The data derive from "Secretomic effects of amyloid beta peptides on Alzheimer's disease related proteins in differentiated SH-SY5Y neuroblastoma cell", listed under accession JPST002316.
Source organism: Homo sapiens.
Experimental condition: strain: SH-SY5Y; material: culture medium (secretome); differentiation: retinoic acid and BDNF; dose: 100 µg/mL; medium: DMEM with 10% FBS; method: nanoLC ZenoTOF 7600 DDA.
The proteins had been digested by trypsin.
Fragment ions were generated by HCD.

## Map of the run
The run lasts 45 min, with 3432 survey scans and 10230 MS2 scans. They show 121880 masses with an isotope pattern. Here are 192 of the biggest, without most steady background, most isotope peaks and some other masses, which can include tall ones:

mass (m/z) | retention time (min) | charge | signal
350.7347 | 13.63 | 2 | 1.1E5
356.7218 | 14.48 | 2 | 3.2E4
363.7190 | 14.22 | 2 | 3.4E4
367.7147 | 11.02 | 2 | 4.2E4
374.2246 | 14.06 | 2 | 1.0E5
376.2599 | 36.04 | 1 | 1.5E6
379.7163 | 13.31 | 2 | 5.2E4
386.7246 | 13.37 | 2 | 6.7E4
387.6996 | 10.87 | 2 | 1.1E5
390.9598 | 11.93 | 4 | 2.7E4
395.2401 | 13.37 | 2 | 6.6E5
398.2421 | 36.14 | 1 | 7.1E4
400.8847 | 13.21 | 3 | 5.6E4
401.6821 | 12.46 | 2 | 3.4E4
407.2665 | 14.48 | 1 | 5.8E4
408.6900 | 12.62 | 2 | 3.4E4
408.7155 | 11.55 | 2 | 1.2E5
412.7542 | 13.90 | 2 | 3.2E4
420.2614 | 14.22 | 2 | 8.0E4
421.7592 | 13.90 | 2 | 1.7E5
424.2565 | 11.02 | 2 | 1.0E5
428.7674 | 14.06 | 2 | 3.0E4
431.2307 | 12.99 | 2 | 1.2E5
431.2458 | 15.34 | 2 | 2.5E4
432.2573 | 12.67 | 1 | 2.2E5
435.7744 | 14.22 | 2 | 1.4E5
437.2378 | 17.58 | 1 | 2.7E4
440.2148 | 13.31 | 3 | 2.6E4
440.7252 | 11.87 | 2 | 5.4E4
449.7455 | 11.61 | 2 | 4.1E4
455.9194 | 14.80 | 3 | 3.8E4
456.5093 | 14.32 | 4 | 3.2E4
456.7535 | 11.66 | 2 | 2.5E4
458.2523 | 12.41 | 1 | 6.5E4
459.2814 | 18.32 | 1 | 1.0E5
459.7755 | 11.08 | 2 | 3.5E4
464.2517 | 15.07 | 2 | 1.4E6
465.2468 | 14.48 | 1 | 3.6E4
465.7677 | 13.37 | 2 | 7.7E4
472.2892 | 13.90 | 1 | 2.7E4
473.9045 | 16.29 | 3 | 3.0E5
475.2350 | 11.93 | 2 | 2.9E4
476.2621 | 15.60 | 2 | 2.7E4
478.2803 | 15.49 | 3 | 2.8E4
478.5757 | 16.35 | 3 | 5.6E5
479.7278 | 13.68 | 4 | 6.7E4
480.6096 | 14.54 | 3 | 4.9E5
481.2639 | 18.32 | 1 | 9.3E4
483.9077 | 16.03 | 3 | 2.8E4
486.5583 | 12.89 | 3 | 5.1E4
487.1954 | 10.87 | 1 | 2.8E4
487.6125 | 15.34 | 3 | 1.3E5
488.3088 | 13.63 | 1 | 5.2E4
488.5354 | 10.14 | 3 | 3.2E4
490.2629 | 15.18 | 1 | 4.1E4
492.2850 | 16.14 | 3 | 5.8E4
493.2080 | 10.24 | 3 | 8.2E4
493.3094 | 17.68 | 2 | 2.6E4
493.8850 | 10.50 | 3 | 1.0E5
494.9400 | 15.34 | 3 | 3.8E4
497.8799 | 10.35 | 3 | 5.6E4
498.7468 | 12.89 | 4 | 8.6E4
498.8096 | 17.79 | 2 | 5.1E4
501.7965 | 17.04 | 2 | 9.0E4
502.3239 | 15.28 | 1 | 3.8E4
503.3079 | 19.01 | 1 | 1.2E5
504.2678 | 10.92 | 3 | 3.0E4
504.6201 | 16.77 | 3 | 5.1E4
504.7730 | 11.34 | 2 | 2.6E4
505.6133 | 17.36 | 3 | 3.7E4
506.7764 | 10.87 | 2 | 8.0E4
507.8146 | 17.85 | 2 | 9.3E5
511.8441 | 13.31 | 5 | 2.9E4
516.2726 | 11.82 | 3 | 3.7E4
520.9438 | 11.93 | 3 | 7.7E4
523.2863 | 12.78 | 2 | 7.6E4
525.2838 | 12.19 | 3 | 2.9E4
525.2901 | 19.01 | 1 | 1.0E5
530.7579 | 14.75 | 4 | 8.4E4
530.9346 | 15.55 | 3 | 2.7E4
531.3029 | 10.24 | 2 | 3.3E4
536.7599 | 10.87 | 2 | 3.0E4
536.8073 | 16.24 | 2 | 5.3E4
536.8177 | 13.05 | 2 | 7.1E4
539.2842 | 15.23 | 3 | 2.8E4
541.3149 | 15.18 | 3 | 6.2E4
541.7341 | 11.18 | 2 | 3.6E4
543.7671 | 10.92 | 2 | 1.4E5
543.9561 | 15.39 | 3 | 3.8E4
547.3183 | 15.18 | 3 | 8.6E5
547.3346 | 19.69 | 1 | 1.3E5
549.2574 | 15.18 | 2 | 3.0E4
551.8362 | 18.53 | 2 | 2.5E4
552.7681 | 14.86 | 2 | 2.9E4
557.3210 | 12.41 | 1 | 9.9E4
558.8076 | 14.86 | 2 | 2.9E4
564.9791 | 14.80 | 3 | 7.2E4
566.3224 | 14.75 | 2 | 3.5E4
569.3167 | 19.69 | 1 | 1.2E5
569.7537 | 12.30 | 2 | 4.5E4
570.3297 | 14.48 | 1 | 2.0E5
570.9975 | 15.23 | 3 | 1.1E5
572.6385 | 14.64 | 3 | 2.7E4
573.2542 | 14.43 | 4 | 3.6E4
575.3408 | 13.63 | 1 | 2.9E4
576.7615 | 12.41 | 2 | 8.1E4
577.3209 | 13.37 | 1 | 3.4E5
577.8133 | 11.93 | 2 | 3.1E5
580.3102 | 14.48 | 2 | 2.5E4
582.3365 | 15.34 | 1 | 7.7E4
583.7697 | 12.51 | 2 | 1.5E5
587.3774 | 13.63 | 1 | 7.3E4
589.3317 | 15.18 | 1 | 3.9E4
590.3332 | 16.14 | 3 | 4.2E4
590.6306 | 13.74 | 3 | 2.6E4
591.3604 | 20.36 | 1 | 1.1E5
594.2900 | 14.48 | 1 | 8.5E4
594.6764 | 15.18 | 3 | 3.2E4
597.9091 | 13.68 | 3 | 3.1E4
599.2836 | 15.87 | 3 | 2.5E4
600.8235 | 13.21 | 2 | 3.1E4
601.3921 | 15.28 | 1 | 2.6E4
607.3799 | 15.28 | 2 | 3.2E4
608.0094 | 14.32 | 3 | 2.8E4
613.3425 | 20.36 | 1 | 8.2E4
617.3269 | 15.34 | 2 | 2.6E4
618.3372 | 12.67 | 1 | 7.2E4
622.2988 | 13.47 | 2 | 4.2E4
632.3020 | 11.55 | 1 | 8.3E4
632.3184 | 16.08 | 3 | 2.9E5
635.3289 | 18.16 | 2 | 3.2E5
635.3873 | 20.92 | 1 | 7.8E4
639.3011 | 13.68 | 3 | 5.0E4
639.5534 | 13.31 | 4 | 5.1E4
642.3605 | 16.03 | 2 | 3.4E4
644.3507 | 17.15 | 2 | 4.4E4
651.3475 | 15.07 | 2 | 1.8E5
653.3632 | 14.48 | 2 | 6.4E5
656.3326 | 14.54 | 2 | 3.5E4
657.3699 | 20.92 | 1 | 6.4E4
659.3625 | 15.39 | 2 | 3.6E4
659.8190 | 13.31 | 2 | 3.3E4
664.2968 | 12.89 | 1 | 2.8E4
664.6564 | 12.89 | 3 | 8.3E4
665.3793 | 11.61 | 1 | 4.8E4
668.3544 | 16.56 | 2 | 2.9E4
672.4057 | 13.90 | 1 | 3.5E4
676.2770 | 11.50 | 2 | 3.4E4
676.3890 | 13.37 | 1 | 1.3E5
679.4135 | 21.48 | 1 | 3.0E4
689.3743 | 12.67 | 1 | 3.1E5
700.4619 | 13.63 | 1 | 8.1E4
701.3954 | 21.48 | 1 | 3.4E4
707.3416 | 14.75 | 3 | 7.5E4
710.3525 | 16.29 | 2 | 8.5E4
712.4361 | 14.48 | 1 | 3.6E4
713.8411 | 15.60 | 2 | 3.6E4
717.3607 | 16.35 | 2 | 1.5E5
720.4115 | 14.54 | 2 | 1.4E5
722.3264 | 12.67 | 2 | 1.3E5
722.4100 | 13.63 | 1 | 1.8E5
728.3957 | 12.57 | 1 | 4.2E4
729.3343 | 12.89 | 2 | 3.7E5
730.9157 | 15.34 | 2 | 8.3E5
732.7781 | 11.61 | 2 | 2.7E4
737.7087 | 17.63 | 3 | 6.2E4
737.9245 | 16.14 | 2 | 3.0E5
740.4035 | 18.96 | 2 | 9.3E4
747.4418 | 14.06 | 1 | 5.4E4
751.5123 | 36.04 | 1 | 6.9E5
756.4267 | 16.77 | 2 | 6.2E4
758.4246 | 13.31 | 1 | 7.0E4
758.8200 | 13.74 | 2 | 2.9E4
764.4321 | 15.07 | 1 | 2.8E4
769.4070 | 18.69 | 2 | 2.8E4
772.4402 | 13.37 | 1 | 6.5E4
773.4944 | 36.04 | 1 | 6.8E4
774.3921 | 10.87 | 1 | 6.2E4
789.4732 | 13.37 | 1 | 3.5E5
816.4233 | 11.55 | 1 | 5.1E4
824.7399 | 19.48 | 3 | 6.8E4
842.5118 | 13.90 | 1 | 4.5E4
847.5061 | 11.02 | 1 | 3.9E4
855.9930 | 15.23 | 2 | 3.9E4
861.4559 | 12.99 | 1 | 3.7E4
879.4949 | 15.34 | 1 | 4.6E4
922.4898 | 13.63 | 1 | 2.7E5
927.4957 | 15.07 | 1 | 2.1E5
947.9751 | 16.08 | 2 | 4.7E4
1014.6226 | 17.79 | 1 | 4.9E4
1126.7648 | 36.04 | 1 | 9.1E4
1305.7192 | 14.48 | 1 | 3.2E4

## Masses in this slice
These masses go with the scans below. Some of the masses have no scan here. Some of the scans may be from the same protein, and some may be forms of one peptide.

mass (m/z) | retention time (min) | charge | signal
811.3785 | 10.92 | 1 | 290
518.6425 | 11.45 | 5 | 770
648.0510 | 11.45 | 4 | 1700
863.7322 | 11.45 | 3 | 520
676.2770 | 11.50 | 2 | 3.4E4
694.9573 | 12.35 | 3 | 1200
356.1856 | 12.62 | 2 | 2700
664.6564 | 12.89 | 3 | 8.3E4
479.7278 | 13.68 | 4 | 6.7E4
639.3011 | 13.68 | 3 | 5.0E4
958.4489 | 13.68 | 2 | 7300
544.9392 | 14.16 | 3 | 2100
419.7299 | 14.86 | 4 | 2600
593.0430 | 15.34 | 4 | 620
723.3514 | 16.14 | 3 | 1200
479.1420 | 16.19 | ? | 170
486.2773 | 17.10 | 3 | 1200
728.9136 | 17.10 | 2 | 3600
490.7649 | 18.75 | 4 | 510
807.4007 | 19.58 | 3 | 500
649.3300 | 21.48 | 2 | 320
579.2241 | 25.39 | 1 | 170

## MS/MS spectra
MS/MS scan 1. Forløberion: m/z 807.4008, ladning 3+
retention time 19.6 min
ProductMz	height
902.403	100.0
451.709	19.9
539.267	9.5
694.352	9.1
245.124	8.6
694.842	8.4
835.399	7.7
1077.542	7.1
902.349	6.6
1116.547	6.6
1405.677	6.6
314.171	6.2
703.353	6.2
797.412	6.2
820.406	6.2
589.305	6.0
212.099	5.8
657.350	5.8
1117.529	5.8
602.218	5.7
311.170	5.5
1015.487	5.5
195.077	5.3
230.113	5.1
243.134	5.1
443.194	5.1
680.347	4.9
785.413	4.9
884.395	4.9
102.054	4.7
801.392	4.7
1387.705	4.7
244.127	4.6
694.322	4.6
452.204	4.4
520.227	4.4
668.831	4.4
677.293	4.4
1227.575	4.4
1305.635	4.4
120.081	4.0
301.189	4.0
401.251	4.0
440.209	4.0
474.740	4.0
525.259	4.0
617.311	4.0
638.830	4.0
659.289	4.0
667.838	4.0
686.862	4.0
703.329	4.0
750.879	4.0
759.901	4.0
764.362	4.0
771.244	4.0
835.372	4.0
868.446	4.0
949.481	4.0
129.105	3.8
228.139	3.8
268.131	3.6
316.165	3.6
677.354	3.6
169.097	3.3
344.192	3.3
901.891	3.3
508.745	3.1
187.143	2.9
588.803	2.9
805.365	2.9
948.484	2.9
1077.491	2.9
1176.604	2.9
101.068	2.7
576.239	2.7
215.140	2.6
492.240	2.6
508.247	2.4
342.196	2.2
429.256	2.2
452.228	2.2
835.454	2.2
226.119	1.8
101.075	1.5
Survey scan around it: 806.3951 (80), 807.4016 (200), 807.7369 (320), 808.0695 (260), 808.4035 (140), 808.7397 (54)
Candidate: KDEFPFALEVQTLPQTC(cam)DGPK
Confidence: 0.99
Matched peaks: 102.054 -> E immonium, 120.081 -> F immonium, 187.143 -> internal TL-CO, 215.140 -> internal TL, 226.119 -> b2-H2O, 230.113 -> internal QT, 243.134 -> internal LE, 244.127 -> b2, 301.189 -> y3, 314.171 -> internal ALE, 316.165 -> internal PFA, 443.194 -> y8-NH3^2, 451.709 -> y8^2, 474.740 -> b8^2, 508.247 -> y9^2, 539.267 -> b9^2, 576.239 -> y5, 588.803 -> b10^2, 659.289 -> y6-H2O, 677.293 -> y6, 694.352 -> b12-H2O^2, 694.842 -> b12-NH3^2, 703.353 -> b12^2, 750.879 -> b13-H2O^2, 759.901 -> b13^2, 764.362 -> b6, 801.392 -> precursor-H2O^3, 805.365 -> y7, 820.406 -> y15-NH3^2, 835.399 -> b7, 884.395 -> y8-H2O, 902.403 -> y8, 948.484 -> b8, 1015.487 -> y9, 1077.542 -> b9, 1116.547 -> y10, 1176.604 -> b10, 1227.575 -> y11-NH3, 1387.705 -> b12-H2O, 1405.677 -> b12

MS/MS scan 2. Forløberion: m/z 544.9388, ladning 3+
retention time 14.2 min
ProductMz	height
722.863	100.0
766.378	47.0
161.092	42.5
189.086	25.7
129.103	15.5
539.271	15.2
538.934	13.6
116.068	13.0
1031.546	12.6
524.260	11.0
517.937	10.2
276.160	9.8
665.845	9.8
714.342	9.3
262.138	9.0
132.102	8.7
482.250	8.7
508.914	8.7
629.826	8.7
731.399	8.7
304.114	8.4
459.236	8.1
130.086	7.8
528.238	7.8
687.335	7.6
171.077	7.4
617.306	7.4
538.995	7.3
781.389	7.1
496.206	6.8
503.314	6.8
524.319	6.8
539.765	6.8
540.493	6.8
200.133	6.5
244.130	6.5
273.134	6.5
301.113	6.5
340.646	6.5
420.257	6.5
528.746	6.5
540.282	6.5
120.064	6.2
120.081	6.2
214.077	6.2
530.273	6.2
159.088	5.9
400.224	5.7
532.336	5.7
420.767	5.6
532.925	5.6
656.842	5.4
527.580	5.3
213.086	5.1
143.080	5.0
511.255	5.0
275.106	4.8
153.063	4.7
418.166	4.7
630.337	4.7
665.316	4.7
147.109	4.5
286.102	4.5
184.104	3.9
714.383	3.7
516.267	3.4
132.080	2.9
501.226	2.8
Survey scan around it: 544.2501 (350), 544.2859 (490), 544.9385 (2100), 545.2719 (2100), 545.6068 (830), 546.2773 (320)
Candidate: TSDANINWNNLKDK
Confidence: 0.99
Matched peaks: 129.103 -> y1-H2O, 130.086 -> y1-NH3, 161.092 -> a2, 171.077 -> b2-H2O, 189.086 -> b2, 244.130 -> y2-H2O, 262.138 -> y2, 286.102 -> b3-H2O, 301.113 -> internal DAN, 304.114 -> b3, 503.314 -> y4, 511.255 -> y13^3, 516.267 -> y8^2, 538.934 -> precursor-H2O^3, 539.271 -> precursor-NH3^3, 629.826 -> y10^2, 656.842 -> y11-NH3^2, 714.342 -> y12-NH3^2, 714.383 -> y6-NH3, 722.863 -> y12^2, 731.399 -> y6, 766.378 -> y13^2, 1031.546 -> y8

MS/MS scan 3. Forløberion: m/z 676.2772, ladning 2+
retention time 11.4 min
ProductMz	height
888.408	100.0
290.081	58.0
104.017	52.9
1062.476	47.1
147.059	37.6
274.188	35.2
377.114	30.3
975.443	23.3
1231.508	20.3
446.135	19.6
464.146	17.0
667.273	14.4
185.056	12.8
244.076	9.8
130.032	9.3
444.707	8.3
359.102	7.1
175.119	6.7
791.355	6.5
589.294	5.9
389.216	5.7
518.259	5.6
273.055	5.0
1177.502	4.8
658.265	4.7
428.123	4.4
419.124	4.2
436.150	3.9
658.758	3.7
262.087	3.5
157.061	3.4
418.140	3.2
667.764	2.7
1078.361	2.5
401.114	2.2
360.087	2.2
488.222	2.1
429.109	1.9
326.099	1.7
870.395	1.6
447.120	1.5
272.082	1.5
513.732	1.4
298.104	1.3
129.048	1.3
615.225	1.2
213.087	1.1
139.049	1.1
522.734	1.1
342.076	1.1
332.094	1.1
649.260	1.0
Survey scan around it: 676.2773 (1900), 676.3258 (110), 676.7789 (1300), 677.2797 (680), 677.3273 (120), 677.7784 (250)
Candidate: no reliable match

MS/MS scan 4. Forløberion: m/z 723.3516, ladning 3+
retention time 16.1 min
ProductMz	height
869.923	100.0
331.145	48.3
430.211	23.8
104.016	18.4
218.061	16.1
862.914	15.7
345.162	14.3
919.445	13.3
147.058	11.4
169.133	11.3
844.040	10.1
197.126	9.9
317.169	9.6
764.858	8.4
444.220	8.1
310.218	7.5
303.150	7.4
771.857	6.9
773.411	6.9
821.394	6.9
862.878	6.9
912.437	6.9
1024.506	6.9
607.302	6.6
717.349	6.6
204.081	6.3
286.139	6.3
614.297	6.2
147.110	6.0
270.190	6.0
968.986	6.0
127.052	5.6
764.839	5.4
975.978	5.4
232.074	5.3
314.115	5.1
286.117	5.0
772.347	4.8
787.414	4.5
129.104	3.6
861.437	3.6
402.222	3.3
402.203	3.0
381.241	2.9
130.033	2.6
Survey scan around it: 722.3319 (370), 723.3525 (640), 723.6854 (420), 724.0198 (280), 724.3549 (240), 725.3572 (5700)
Candidate: C(cam)GLVPVLAENYKTE(me)GESC(cam)K
Confidence: 0.10
Also possible: C(cam)GLVPVLAENYKTEGE(me)SC(cam)K, 0.10; C(cam)GLVPVLAE(me)NYKTEGESC(cam)K, 0.10; C(cam)GLVPVLAENYK(me)TEGESC(cam)K, 0.05
The site of the modification is ambiguous.
Matched peaks for the leading candidate: 169.133 -> internal VP-CO, 197.126 -> internal VP, 218.061 -> b2, 303.150 -> a3, 331.145 -> b3, 430.211 -> b4, 717.349 -> precursor-H2O^3, 771.857 -> y13^2, 821.394 -> y14^2, 869.923 -> y15^2, 919.445 -> y16^2, 975.978 -> y17^2

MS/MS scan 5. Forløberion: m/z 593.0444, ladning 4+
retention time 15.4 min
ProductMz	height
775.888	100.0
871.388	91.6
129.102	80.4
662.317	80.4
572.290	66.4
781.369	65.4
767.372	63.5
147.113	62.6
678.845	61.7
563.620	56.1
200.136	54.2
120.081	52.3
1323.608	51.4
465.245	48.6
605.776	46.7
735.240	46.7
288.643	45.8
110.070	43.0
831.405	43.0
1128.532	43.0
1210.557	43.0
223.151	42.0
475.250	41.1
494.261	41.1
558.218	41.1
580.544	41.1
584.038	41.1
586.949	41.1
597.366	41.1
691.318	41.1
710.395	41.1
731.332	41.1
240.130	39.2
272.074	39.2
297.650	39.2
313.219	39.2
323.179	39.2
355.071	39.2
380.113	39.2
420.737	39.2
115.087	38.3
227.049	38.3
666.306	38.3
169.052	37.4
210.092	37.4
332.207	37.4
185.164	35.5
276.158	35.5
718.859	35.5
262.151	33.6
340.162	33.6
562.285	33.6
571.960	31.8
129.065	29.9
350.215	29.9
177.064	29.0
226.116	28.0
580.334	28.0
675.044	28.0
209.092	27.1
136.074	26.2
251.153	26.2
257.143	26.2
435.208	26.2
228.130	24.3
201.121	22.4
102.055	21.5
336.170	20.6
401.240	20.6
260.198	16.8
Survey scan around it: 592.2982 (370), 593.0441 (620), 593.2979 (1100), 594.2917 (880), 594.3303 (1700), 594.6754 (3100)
Candidate: HLVDEPQNLIK(me)QNC(cam)DQFEK
Confidence: 0.65
Also possible: HLVDEPQNLIKQNC(cam)D(me)QFEK, 0.15
The site of the modification is ambiguous.
Matched peaks for the leading candidate: 102.055 -> E immonium, 110.070 -> H immonium, 120.081 -> F immonium, 129.102 -> y1-H2O, 147.113 -> y1, 223.151 -> a2, 251.153 -> b2, 276.158 -> y2, 288.643 -> b5-H2O^2, 297.650 -> b5^2, 332.207 -> b3-H2O, 340.162 -> internal PQN, 350.215 -> b3, 465.245 -> b4, 605.776 -> y9^2, 662.317 -> y10^2, 666.306 -> y5, 718.859 -> y11^2, 767.372 -> y12-NH3^2, 775.888 -> y12^2, 831.405 -> y13-NH3^2, 1210.557 -> y9

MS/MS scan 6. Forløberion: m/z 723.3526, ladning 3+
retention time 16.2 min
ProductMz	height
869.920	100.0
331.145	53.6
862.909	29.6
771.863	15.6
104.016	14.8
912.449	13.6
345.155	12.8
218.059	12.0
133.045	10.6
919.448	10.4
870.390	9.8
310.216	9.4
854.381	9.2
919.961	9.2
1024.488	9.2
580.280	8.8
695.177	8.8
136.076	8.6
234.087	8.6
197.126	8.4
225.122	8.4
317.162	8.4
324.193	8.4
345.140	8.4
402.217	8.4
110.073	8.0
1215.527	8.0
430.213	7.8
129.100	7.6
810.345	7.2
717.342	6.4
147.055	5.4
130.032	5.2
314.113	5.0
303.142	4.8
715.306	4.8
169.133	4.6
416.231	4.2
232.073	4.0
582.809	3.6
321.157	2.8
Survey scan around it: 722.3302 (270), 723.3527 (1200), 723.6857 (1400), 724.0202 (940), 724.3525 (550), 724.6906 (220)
Candidate: C(cam)GLVPVLAE(me)NYKTEGESC(cam)K
Confidence: 0.30
Matched peaks: 133.045 -> a1, 136.076 -> Y immonium, 218.059 -> b2, 310.216 -> internal LVP, 331.145 -> b3, 402.217 -> a4, 430.213 -> b4, 715.306 -> y12^2, 717.342 -> precursor-H2O^3, 771.863 -> y13^2, 810.345 -> y7, 869.920 -> y15^2, 919.448 -> y16^2, 1215.527 -> y10

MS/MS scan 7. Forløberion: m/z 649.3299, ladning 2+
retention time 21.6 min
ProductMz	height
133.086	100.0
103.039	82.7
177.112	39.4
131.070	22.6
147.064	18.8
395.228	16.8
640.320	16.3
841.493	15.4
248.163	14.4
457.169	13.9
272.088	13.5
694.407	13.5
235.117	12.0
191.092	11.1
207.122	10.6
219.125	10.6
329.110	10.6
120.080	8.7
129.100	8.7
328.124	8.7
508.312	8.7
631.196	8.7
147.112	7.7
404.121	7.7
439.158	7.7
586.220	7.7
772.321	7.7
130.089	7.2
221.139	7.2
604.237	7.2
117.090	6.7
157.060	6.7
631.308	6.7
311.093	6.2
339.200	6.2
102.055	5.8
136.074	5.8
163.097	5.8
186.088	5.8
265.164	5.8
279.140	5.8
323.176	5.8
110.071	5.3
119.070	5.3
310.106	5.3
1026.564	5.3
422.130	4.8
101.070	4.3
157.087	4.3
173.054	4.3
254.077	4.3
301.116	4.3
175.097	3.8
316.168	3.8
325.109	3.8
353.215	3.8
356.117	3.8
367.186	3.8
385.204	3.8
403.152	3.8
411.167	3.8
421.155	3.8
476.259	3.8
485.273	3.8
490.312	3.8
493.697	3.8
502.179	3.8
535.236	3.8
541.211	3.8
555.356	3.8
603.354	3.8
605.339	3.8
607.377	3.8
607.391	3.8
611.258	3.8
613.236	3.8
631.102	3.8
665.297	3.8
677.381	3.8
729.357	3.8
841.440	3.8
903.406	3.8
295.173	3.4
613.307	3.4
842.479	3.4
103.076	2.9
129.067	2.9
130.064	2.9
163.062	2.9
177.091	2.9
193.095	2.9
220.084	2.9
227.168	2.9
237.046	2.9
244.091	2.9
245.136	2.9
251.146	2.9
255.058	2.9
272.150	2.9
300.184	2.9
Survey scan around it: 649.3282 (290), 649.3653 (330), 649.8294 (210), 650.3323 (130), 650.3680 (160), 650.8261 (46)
Candidate: (fo)-QDGQFSVLFTK
Confidence: 0.90
Matched peaks: 101.070 -> Q immonium, 120.080 -> F immonium, 129.067 -> a1, 130.089 -> y1-NH3, 147.112 -> y1, 157.060 -> b1, 244.091 -> a2, 248.163 -> y2, 254.077 -> b2-H2O, 255.058 -> b2-NH3, 272.088 -> b2, 301.116 -> a3, 311.093 -> b3-H2O, 329.110 -> b3, 339.200 -> y6-NH3^2, 395.228 -> y3, 439.158 -> b4-H2O, 457.169 -> b4, 485.273 -> y8^2, 508.312 -> y4, 586.220 -> b5-H2O, 604.237 -> b5, 607.377 -> y5, 640.320 -> precursor-H2O^2, 677.381 -> y6-NH3, 694.407 -> y6, 772.321 -> b7-H2O, 841.493 -> y7, 903.406 -> b8, 1026.564 -> y9

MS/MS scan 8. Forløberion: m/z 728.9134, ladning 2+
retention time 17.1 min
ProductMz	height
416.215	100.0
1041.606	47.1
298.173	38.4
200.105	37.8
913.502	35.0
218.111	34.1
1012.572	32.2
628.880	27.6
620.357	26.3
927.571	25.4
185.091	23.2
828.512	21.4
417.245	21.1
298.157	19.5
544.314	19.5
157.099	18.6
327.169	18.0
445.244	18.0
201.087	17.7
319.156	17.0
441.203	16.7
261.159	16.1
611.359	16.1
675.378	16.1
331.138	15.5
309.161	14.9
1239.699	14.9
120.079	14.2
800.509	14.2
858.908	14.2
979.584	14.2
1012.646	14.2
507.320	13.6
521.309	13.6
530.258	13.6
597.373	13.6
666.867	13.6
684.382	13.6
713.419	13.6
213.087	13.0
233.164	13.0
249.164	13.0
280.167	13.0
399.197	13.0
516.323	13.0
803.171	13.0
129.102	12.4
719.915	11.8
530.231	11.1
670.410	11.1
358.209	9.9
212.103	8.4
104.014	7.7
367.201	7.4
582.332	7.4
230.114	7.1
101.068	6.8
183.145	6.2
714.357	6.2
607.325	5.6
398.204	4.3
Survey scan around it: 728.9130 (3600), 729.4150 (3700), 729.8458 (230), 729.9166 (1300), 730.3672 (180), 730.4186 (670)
Candidate: SPLFVGKVVNPTQA
Confidence: 0.99
Matched peaks: 120.079 -> F immonium, 157.099 -> a2, 185.091 -> b2, 201.087 -> y2-NH3, 212.103 -> internal NP, 218.111 -> y2, 230.114 -> internal TQ, 233.164 -> internal LF-CO, 261.159 -> internal LF, 280.167 -> b3-H2O, 298.173 -> b3, 319.156 -> y3, 358.209 -> internal PLF, 398.204 -> y4-H2O, 416.215 -> y4, 417.245 -> a4, 445.244 -> b4, 521.309 -> b10^2, 530.258 -> y5, 544.314 -> b5, 611.359 -> b12-H2O^2, 620.357 -> b12^2, 675.378 -> b13-H2O^2, 684.382 -> b13^2, 719.915 -> precursor-H2O^2, 828.512 -> b8, 913.502 -> y9, 927.571 -> b9, 1012.572 -> y10, 1041.606 -> b10, 1239.699 -> b12

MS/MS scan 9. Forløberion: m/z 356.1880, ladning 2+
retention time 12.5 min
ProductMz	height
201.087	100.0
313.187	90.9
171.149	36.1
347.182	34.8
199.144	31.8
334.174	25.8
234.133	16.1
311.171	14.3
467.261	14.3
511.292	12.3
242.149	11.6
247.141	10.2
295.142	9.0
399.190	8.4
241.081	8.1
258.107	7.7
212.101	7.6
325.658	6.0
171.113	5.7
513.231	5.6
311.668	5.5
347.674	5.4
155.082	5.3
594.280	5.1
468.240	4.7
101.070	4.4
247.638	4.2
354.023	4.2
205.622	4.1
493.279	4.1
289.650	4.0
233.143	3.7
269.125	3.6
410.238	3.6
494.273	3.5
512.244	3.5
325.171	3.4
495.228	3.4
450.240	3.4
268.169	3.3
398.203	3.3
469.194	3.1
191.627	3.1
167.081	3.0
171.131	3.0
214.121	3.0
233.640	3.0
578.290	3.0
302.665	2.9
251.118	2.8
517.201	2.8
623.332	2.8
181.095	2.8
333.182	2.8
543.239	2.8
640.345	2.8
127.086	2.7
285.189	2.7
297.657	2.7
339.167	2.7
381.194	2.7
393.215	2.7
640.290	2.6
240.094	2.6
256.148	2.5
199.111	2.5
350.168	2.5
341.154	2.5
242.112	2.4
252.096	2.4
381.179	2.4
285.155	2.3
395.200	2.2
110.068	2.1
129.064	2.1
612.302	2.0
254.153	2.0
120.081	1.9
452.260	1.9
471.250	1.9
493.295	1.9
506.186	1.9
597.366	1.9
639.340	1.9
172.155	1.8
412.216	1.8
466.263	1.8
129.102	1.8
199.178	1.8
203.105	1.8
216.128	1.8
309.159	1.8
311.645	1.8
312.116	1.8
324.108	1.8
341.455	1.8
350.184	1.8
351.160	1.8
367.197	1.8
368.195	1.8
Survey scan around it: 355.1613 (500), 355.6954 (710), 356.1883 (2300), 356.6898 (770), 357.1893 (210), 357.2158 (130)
Candidate: VVNPTE(-h2o)A
Confidence: 0.55
Also possible: VVNPT(-h2o)EA, 0.30
The site of the modification is ambiguous.
Protein: Thyroxine-binding globulin (SERPINA7, P05543)
Matched peaks for the leading candidate: 171.149 -> a2, 199.144 -> b2, 201.087 -> y2, 212.101 -> internal NP, 214.121 -> internal VN, 285.189 -> a3, 311.171 -> internal VNP, 313.187 -> b3, 347.182 -> precursor-H2O^2, 347.674 -> precursor-NH3^2, 381.179 -> y4-H2O, 393.215 -> b4-NH3, 399.190 -> y4, 410.238 -> b4, 493.279 -> b5-H2O, 495.228 -> y5-H2O, 511.292 -> b5, 513.231 -> y5, 594.280 -> y6-H2O, 612.302 -> y6

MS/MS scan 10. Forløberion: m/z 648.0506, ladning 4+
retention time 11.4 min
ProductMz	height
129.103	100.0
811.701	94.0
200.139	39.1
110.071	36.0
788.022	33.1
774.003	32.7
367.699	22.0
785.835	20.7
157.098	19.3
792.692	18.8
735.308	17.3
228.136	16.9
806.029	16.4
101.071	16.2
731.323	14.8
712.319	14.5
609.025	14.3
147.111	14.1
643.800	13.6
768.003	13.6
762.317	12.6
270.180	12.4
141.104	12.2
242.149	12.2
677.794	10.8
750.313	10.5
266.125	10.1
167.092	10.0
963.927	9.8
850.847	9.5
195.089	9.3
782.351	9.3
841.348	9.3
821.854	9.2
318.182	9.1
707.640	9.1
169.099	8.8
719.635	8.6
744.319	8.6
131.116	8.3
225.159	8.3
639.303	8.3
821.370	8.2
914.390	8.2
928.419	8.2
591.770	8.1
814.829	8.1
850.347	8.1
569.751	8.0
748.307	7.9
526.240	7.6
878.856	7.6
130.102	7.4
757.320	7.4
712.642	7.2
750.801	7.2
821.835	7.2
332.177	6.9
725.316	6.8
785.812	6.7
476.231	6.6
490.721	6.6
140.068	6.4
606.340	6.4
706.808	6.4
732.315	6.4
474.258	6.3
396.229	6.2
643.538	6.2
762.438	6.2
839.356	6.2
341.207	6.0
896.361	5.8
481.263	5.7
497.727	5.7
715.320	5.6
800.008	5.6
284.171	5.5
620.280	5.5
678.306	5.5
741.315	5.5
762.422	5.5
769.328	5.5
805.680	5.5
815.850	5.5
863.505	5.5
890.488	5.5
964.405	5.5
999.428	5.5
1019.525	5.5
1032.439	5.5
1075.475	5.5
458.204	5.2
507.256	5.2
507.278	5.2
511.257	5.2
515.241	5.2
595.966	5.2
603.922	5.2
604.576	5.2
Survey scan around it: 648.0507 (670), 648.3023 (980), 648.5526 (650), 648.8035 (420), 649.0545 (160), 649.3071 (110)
Candidate: AGVLQGHAVQETDDTSHQEAAC(cam)HK
Confidence: 0.99
Matched peaks: 101.071 -> a2, 110.071 -> H immonium, 129.103 -> y1-H2O, 147.111 -> y1, 200.139 -> a3, 228.136 -> b3, 266.125 -> internal GHA, 270.180 -> internal GVL, 284.171 -> y2, 332.177 -> b7^2, 367.699 -> b8^2, 481.263 -> b10^2, 490.721 -> y8^2, 515.241 -> y4, 643.538 -> precursor-H2O^4, 643.800 -> precursor-NH3^4, 707.640 -> y19^3, 715.320 -> y6, 741.315 -> y13-H2O^2, 750.313 -> y13^2, 769.328 -> b22^3, 788.022 -> y21^3, 814.829 -> y14^2, 878.856 -> y15^2, 963.927 -> y17^2, 1032.439 -> y18^2

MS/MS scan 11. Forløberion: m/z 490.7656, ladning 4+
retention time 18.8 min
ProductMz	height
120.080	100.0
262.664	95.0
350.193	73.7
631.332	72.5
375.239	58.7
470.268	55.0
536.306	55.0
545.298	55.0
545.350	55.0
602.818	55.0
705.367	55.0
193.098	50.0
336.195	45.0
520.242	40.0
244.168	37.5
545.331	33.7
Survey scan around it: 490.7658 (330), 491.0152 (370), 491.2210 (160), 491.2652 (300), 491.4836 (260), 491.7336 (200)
Candidate: SLHTLFGDE(me)LC(cam)KVASLR
Confidence: 0.20
Also possible: SLHTLFGDELC(cam)K(me)VASLR, 0.10; SLHTLFGD(me)ELC(cam)KVASLR, 0.05
The site of the modification is ambiguous.
Matched peaks for the leading candidate: 120.080 -> F immonium, 350.193 -> b6^2, 375.239 -> y3, 536.306 -> y9-H2O^2, 545.298 -> y9^2, 545.331 -> y5, 602.818 -> y10^2, 631.332 -> y11^2

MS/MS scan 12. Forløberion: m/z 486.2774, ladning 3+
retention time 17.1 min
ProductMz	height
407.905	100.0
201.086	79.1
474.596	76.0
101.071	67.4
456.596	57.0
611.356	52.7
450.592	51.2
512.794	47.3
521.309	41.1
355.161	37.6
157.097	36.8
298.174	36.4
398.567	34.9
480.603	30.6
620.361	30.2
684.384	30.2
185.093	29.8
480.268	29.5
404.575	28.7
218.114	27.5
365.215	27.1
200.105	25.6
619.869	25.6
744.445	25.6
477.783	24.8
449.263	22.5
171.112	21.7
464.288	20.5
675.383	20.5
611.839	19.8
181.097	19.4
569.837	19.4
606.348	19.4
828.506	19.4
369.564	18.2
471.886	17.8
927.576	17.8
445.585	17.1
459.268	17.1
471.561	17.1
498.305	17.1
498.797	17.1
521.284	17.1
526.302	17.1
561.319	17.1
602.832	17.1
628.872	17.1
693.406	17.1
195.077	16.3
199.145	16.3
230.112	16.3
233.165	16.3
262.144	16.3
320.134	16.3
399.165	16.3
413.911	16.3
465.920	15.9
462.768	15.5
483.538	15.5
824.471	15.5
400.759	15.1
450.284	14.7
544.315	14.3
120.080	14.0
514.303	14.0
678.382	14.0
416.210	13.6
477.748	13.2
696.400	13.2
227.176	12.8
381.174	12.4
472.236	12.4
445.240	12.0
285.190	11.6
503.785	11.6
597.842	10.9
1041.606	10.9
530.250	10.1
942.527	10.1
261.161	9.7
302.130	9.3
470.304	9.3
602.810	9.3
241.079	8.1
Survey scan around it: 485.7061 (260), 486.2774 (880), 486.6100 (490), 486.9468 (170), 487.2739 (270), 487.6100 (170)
The same neutral mass as scan 8, in a different charge state and at about the same time. Shared peaks include that scan's b9, b10, b10^2, b12^2, b13^2, y2, y4 and y5.
Candidate: SPLFVGKVVNPTQA
Confidence: 0.99
Matched peaks: 101.071 -> Q immonium, 120.080 -> F immonium, 157.097 -> a2, 185.093 -> b2, 200.105 -> y2-H2O, 201.086 -> y2-NH3, 218.114 -> y2, 285.190 -> internal VGK, 298.174 -> b3, 302.130 -> y3-NH3, 365.215 -> b7^2, 416.210 -> y4, 445.240 -> b4, 464.288 -> b9^2, 480.268 -> precursor-H2O^3, 480.603 -> precursor-NH3^3, 512.794 -> b10-NH3^2, 514.303 -> internal PLFVG, 521.309 -> b10^2, 526.302 -> b5-H2O, 530.250 -> y5, 544.315 -> b5, 561.319 -> b11-NH3^2, 569.837 -> b11^2, 611.356 -> b12-H2O^2, 611.839 -> b12-NH3^2, 620.361 -> b12^2, 675.383 -> b13-H2O^2, 684.384 -> b13^2, 828.506 -> b8, 927.576 -> b9, 1041.606 -> b10

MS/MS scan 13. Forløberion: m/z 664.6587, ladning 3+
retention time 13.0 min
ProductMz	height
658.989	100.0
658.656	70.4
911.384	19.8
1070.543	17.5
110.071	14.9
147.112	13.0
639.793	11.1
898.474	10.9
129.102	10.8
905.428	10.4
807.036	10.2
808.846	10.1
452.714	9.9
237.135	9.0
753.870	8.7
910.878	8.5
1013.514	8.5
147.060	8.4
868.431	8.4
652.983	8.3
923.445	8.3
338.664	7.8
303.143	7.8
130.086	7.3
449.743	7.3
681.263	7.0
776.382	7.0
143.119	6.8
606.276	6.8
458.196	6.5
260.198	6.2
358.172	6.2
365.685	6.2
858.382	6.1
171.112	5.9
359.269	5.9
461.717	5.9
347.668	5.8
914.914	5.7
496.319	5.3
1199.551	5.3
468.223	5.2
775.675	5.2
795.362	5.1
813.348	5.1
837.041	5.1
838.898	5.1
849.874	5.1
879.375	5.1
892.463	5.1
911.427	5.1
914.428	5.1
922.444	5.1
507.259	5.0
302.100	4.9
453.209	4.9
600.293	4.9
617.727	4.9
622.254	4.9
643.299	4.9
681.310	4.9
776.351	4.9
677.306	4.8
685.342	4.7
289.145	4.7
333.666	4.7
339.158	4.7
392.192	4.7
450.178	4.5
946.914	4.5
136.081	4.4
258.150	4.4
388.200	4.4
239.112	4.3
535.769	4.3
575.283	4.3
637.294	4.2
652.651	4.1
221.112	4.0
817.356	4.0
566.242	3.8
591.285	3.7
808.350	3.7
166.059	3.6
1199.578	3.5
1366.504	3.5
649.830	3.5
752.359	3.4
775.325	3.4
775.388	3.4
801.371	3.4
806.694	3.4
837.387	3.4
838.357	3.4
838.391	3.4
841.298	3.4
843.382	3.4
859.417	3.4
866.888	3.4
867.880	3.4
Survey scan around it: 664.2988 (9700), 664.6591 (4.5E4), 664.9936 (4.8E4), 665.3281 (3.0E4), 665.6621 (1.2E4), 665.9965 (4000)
Candidate: unknown

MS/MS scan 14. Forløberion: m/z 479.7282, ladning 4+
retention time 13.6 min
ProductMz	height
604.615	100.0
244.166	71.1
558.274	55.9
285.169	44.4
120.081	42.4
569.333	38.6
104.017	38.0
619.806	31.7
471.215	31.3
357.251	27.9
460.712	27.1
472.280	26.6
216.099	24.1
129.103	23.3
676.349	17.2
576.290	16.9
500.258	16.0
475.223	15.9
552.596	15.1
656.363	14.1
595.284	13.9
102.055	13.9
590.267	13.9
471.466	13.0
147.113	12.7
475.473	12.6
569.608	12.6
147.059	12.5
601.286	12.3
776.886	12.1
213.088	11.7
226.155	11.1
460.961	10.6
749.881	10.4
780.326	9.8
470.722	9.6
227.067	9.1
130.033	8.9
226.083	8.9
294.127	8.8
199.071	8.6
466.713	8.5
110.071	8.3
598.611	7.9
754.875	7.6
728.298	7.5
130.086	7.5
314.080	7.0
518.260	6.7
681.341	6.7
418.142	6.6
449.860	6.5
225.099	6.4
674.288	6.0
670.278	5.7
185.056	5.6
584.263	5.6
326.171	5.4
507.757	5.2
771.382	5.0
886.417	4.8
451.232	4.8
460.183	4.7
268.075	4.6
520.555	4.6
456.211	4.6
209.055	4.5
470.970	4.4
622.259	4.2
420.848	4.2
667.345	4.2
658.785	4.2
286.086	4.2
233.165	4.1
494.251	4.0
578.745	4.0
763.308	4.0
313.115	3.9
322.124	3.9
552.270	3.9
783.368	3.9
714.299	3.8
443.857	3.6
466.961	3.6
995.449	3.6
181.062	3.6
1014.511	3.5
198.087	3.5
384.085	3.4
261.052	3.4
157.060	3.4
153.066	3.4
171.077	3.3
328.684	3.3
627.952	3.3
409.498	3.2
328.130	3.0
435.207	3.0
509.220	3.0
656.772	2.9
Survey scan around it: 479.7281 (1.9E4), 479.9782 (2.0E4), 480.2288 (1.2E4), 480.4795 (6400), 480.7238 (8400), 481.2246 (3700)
Candidate: NE(me)C(cam)FLSHKDDSPDLPK
Confidence: 0.85
Matched peaks: 110.071 -> H immonium, 120.081 -> F immonium, 129.103 -> y1-H2O, 130.086 -> y1-NH3, 147.113 -> y1, 213.088 -> internal PD, 225.099 -> internal SH, 226.155 -> y2-H2O, 244.166 -> y2, 285.169 -> y5^2, 326.171 -> internal PDL, 328.684 -> y6^2, 357.251 -> y3, 418.142 -> b3, 420.848 -> b10^3, 449.860 -> b11^3, 451.232 -> y12^3, 472.280 -> y4, 475.223 -> precursor-H2O^4, 475.473 -> precursor-NH3^4, 500.258 -> y13^3, 507.757 -> y9^2, 520.555 -> b13^3, 569.333 -> y5, 576.290 -> y10^2, 601.286 -> y15^3, 619.806 -> y11^2, 622.259 -> b10-NH3^2, 656.363 -> y6, 667.345 -> y12-H2O^2, 674.288 -> b11^2, 676.349 -> y12^2, 714.299 -> b12-NH3^2, 749.881 -> y13^2, 771.382 -> y7, 780.326 -> b13^2, 886.417 -> y8, 1014.511 -> y9

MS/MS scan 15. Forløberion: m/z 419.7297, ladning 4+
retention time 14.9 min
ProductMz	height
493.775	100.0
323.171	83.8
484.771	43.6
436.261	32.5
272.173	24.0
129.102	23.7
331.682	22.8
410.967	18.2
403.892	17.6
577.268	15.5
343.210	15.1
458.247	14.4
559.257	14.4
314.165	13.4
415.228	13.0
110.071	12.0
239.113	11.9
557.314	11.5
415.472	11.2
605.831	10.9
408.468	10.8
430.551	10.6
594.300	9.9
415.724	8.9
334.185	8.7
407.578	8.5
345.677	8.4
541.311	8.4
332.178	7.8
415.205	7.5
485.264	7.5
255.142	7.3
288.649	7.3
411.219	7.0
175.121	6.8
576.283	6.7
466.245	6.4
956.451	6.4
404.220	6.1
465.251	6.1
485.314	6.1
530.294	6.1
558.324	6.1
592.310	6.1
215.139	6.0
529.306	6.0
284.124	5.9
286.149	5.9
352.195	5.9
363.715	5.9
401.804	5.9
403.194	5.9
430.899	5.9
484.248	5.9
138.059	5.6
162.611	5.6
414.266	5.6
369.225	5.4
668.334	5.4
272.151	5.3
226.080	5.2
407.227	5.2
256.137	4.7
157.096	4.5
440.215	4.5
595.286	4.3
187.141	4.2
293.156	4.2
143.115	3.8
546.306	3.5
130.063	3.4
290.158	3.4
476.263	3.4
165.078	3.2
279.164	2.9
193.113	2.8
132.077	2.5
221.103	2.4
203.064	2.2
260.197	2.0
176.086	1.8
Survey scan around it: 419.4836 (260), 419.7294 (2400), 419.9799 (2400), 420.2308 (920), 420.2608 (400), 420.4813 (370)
Candidate: HTLNQ(-nh3)IDSVKVWPR
Confidence: 0.65
Matched peaks: 110.071 -> H immonium, 175.121 -> y1, 203.064 -> internal DS, 215.139 -> internal TL, 221.103 -> b2-H2O, 226.080 -> internal NQ(-nh3), 239.113 -> b2, 255.142 -> y2-NH3, 272.173 -> y2, 279.164 -> y4^2, 334.185 -> b3-H2O, 343.210 -> y5^2, 345.677 -> b6^2, 352.195 -> b3, 403.194 -> b7^2, 404.220 -> y10^3, 415.228 -> precursor-H2O^4, 415.472 -> precursor-NH3^4, 415.724 -> precursor-NH3^4 13C, 436.261 -> y7^2, 440.215 -> internal TLNQ(-nh3), 458.247 -> y3, 466.245 -> b4, 484.771 -> y8-H2O^2, 485.264 -> y8-NH3^2, 493.775 -> y8^2, 541.311 -> y9-H2O^2, 557.314 -> y4, 559.257 -> b5-H2O, 577.268 -> b5, 605.831 -> y10^2

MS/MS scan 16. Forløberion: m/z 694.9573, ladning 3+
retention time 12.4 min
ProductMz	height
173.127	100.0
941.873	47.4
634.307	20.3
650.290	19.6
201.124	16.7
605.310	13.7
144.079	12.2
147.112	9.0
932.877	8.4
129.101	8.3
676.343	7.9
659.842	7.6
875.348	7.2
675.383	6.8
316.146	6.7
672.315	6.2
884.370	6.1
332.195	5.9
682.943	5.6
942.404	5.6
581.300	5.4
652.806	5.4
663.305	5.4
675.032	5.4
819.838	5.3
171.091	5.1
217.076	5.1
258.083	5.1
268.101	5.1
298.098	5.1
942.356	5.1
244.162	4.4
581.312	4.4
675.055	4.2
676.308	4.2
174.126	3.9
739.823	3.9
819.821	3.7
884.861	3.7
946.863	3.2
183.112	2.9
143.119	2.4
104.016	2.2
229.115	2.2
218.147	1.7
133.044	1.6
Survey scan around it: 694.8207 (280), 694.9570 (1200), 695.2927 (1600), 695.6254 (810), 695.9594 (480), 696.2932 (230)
Candidate: SLDEC(cam)C(pam)HSESSTAC(cam)LNAK
Confidence: 0.85
Matched peaks: 129.101 -> y1-H2O, 133.044 -> C(cam) immonium, 147.112 -> y1, 173.127 -> a2, 183.112 -> b2-H2O, 201.124 -> b2, 218.147 -> y2, 316.146 -> b3, 332.195 -> y3, 605.310 -> y5, 652.806 -> y12^2, 676.343 -> y6, 739.823 -> y13^2, 819.838 -> y14^2, 875.348 -> y15-H2O^2, 884.370 -> y15^2, 932.877 -> y16-H2O^2, 941.873 -> y16^2

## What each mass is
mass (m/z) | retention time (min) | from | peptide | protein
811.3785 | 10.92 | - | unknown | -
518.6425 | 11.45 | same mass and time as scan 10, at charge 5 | AGVLQGHAVQETDDTSHQEAAC(cam)HK | -
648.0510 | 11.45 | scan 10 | AGVLQGHAVQETDDTSHQEAAC(cam)HK | -
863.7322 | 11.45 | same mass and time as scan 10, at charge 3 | AGVLQGHAVQETDDTSHQEAAC(cam)HK | -
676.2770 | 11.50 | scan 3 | unknown | -
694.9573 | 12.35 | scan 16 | SLDEC(cam)C(pam)HSESSTAC(cam)LNAK | -
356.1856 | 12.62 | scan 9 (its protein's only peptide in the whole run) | VVNPTE(-h2o)A (site uncertain) | SERPINA7 (rests on one peptide)
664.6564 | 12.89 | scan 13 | unknown | -
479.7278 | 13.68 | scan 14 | NE(me)C(cam)FLSHKDDSPDLPK | -
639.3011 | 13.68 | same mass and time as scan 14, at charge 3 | NE(me)C(cam)FLSHKDDSPDLPK | -
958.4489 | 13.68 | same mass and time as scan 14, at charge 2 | NE(me)C(cam)FLSHKDDSPDLPK | -
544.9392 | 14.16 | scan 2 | TSDANINWNNLKDK | -
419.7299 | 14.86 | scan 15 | HTLNQ(-nh3)IDSVKVWPR (uncertain) | -
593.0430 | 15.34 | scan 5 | HLVDEPQNLIK(me)QNC(cam)DQFEK (site uncertain) | -
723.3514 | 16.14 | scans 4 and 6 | C(cam)GLVPVLAE(me)NYKTEGESC(cam)K (only a guess) | -
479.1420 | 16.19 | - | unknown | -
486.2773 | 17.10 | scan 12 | SPLFVGKVVNPTQA | -
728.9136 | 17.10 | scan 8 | SPLFVGKVVNPTQA | -
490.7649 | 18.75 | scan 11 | SLHTLFGDE(me)LC(cam)KVASLR (only a guess) | -
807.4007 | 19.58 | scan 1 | KDEFPFALEVQTLPQTC(cam)DGPK | -
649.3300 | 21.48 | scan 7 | (fo)-QDGQFSVLFTK | -
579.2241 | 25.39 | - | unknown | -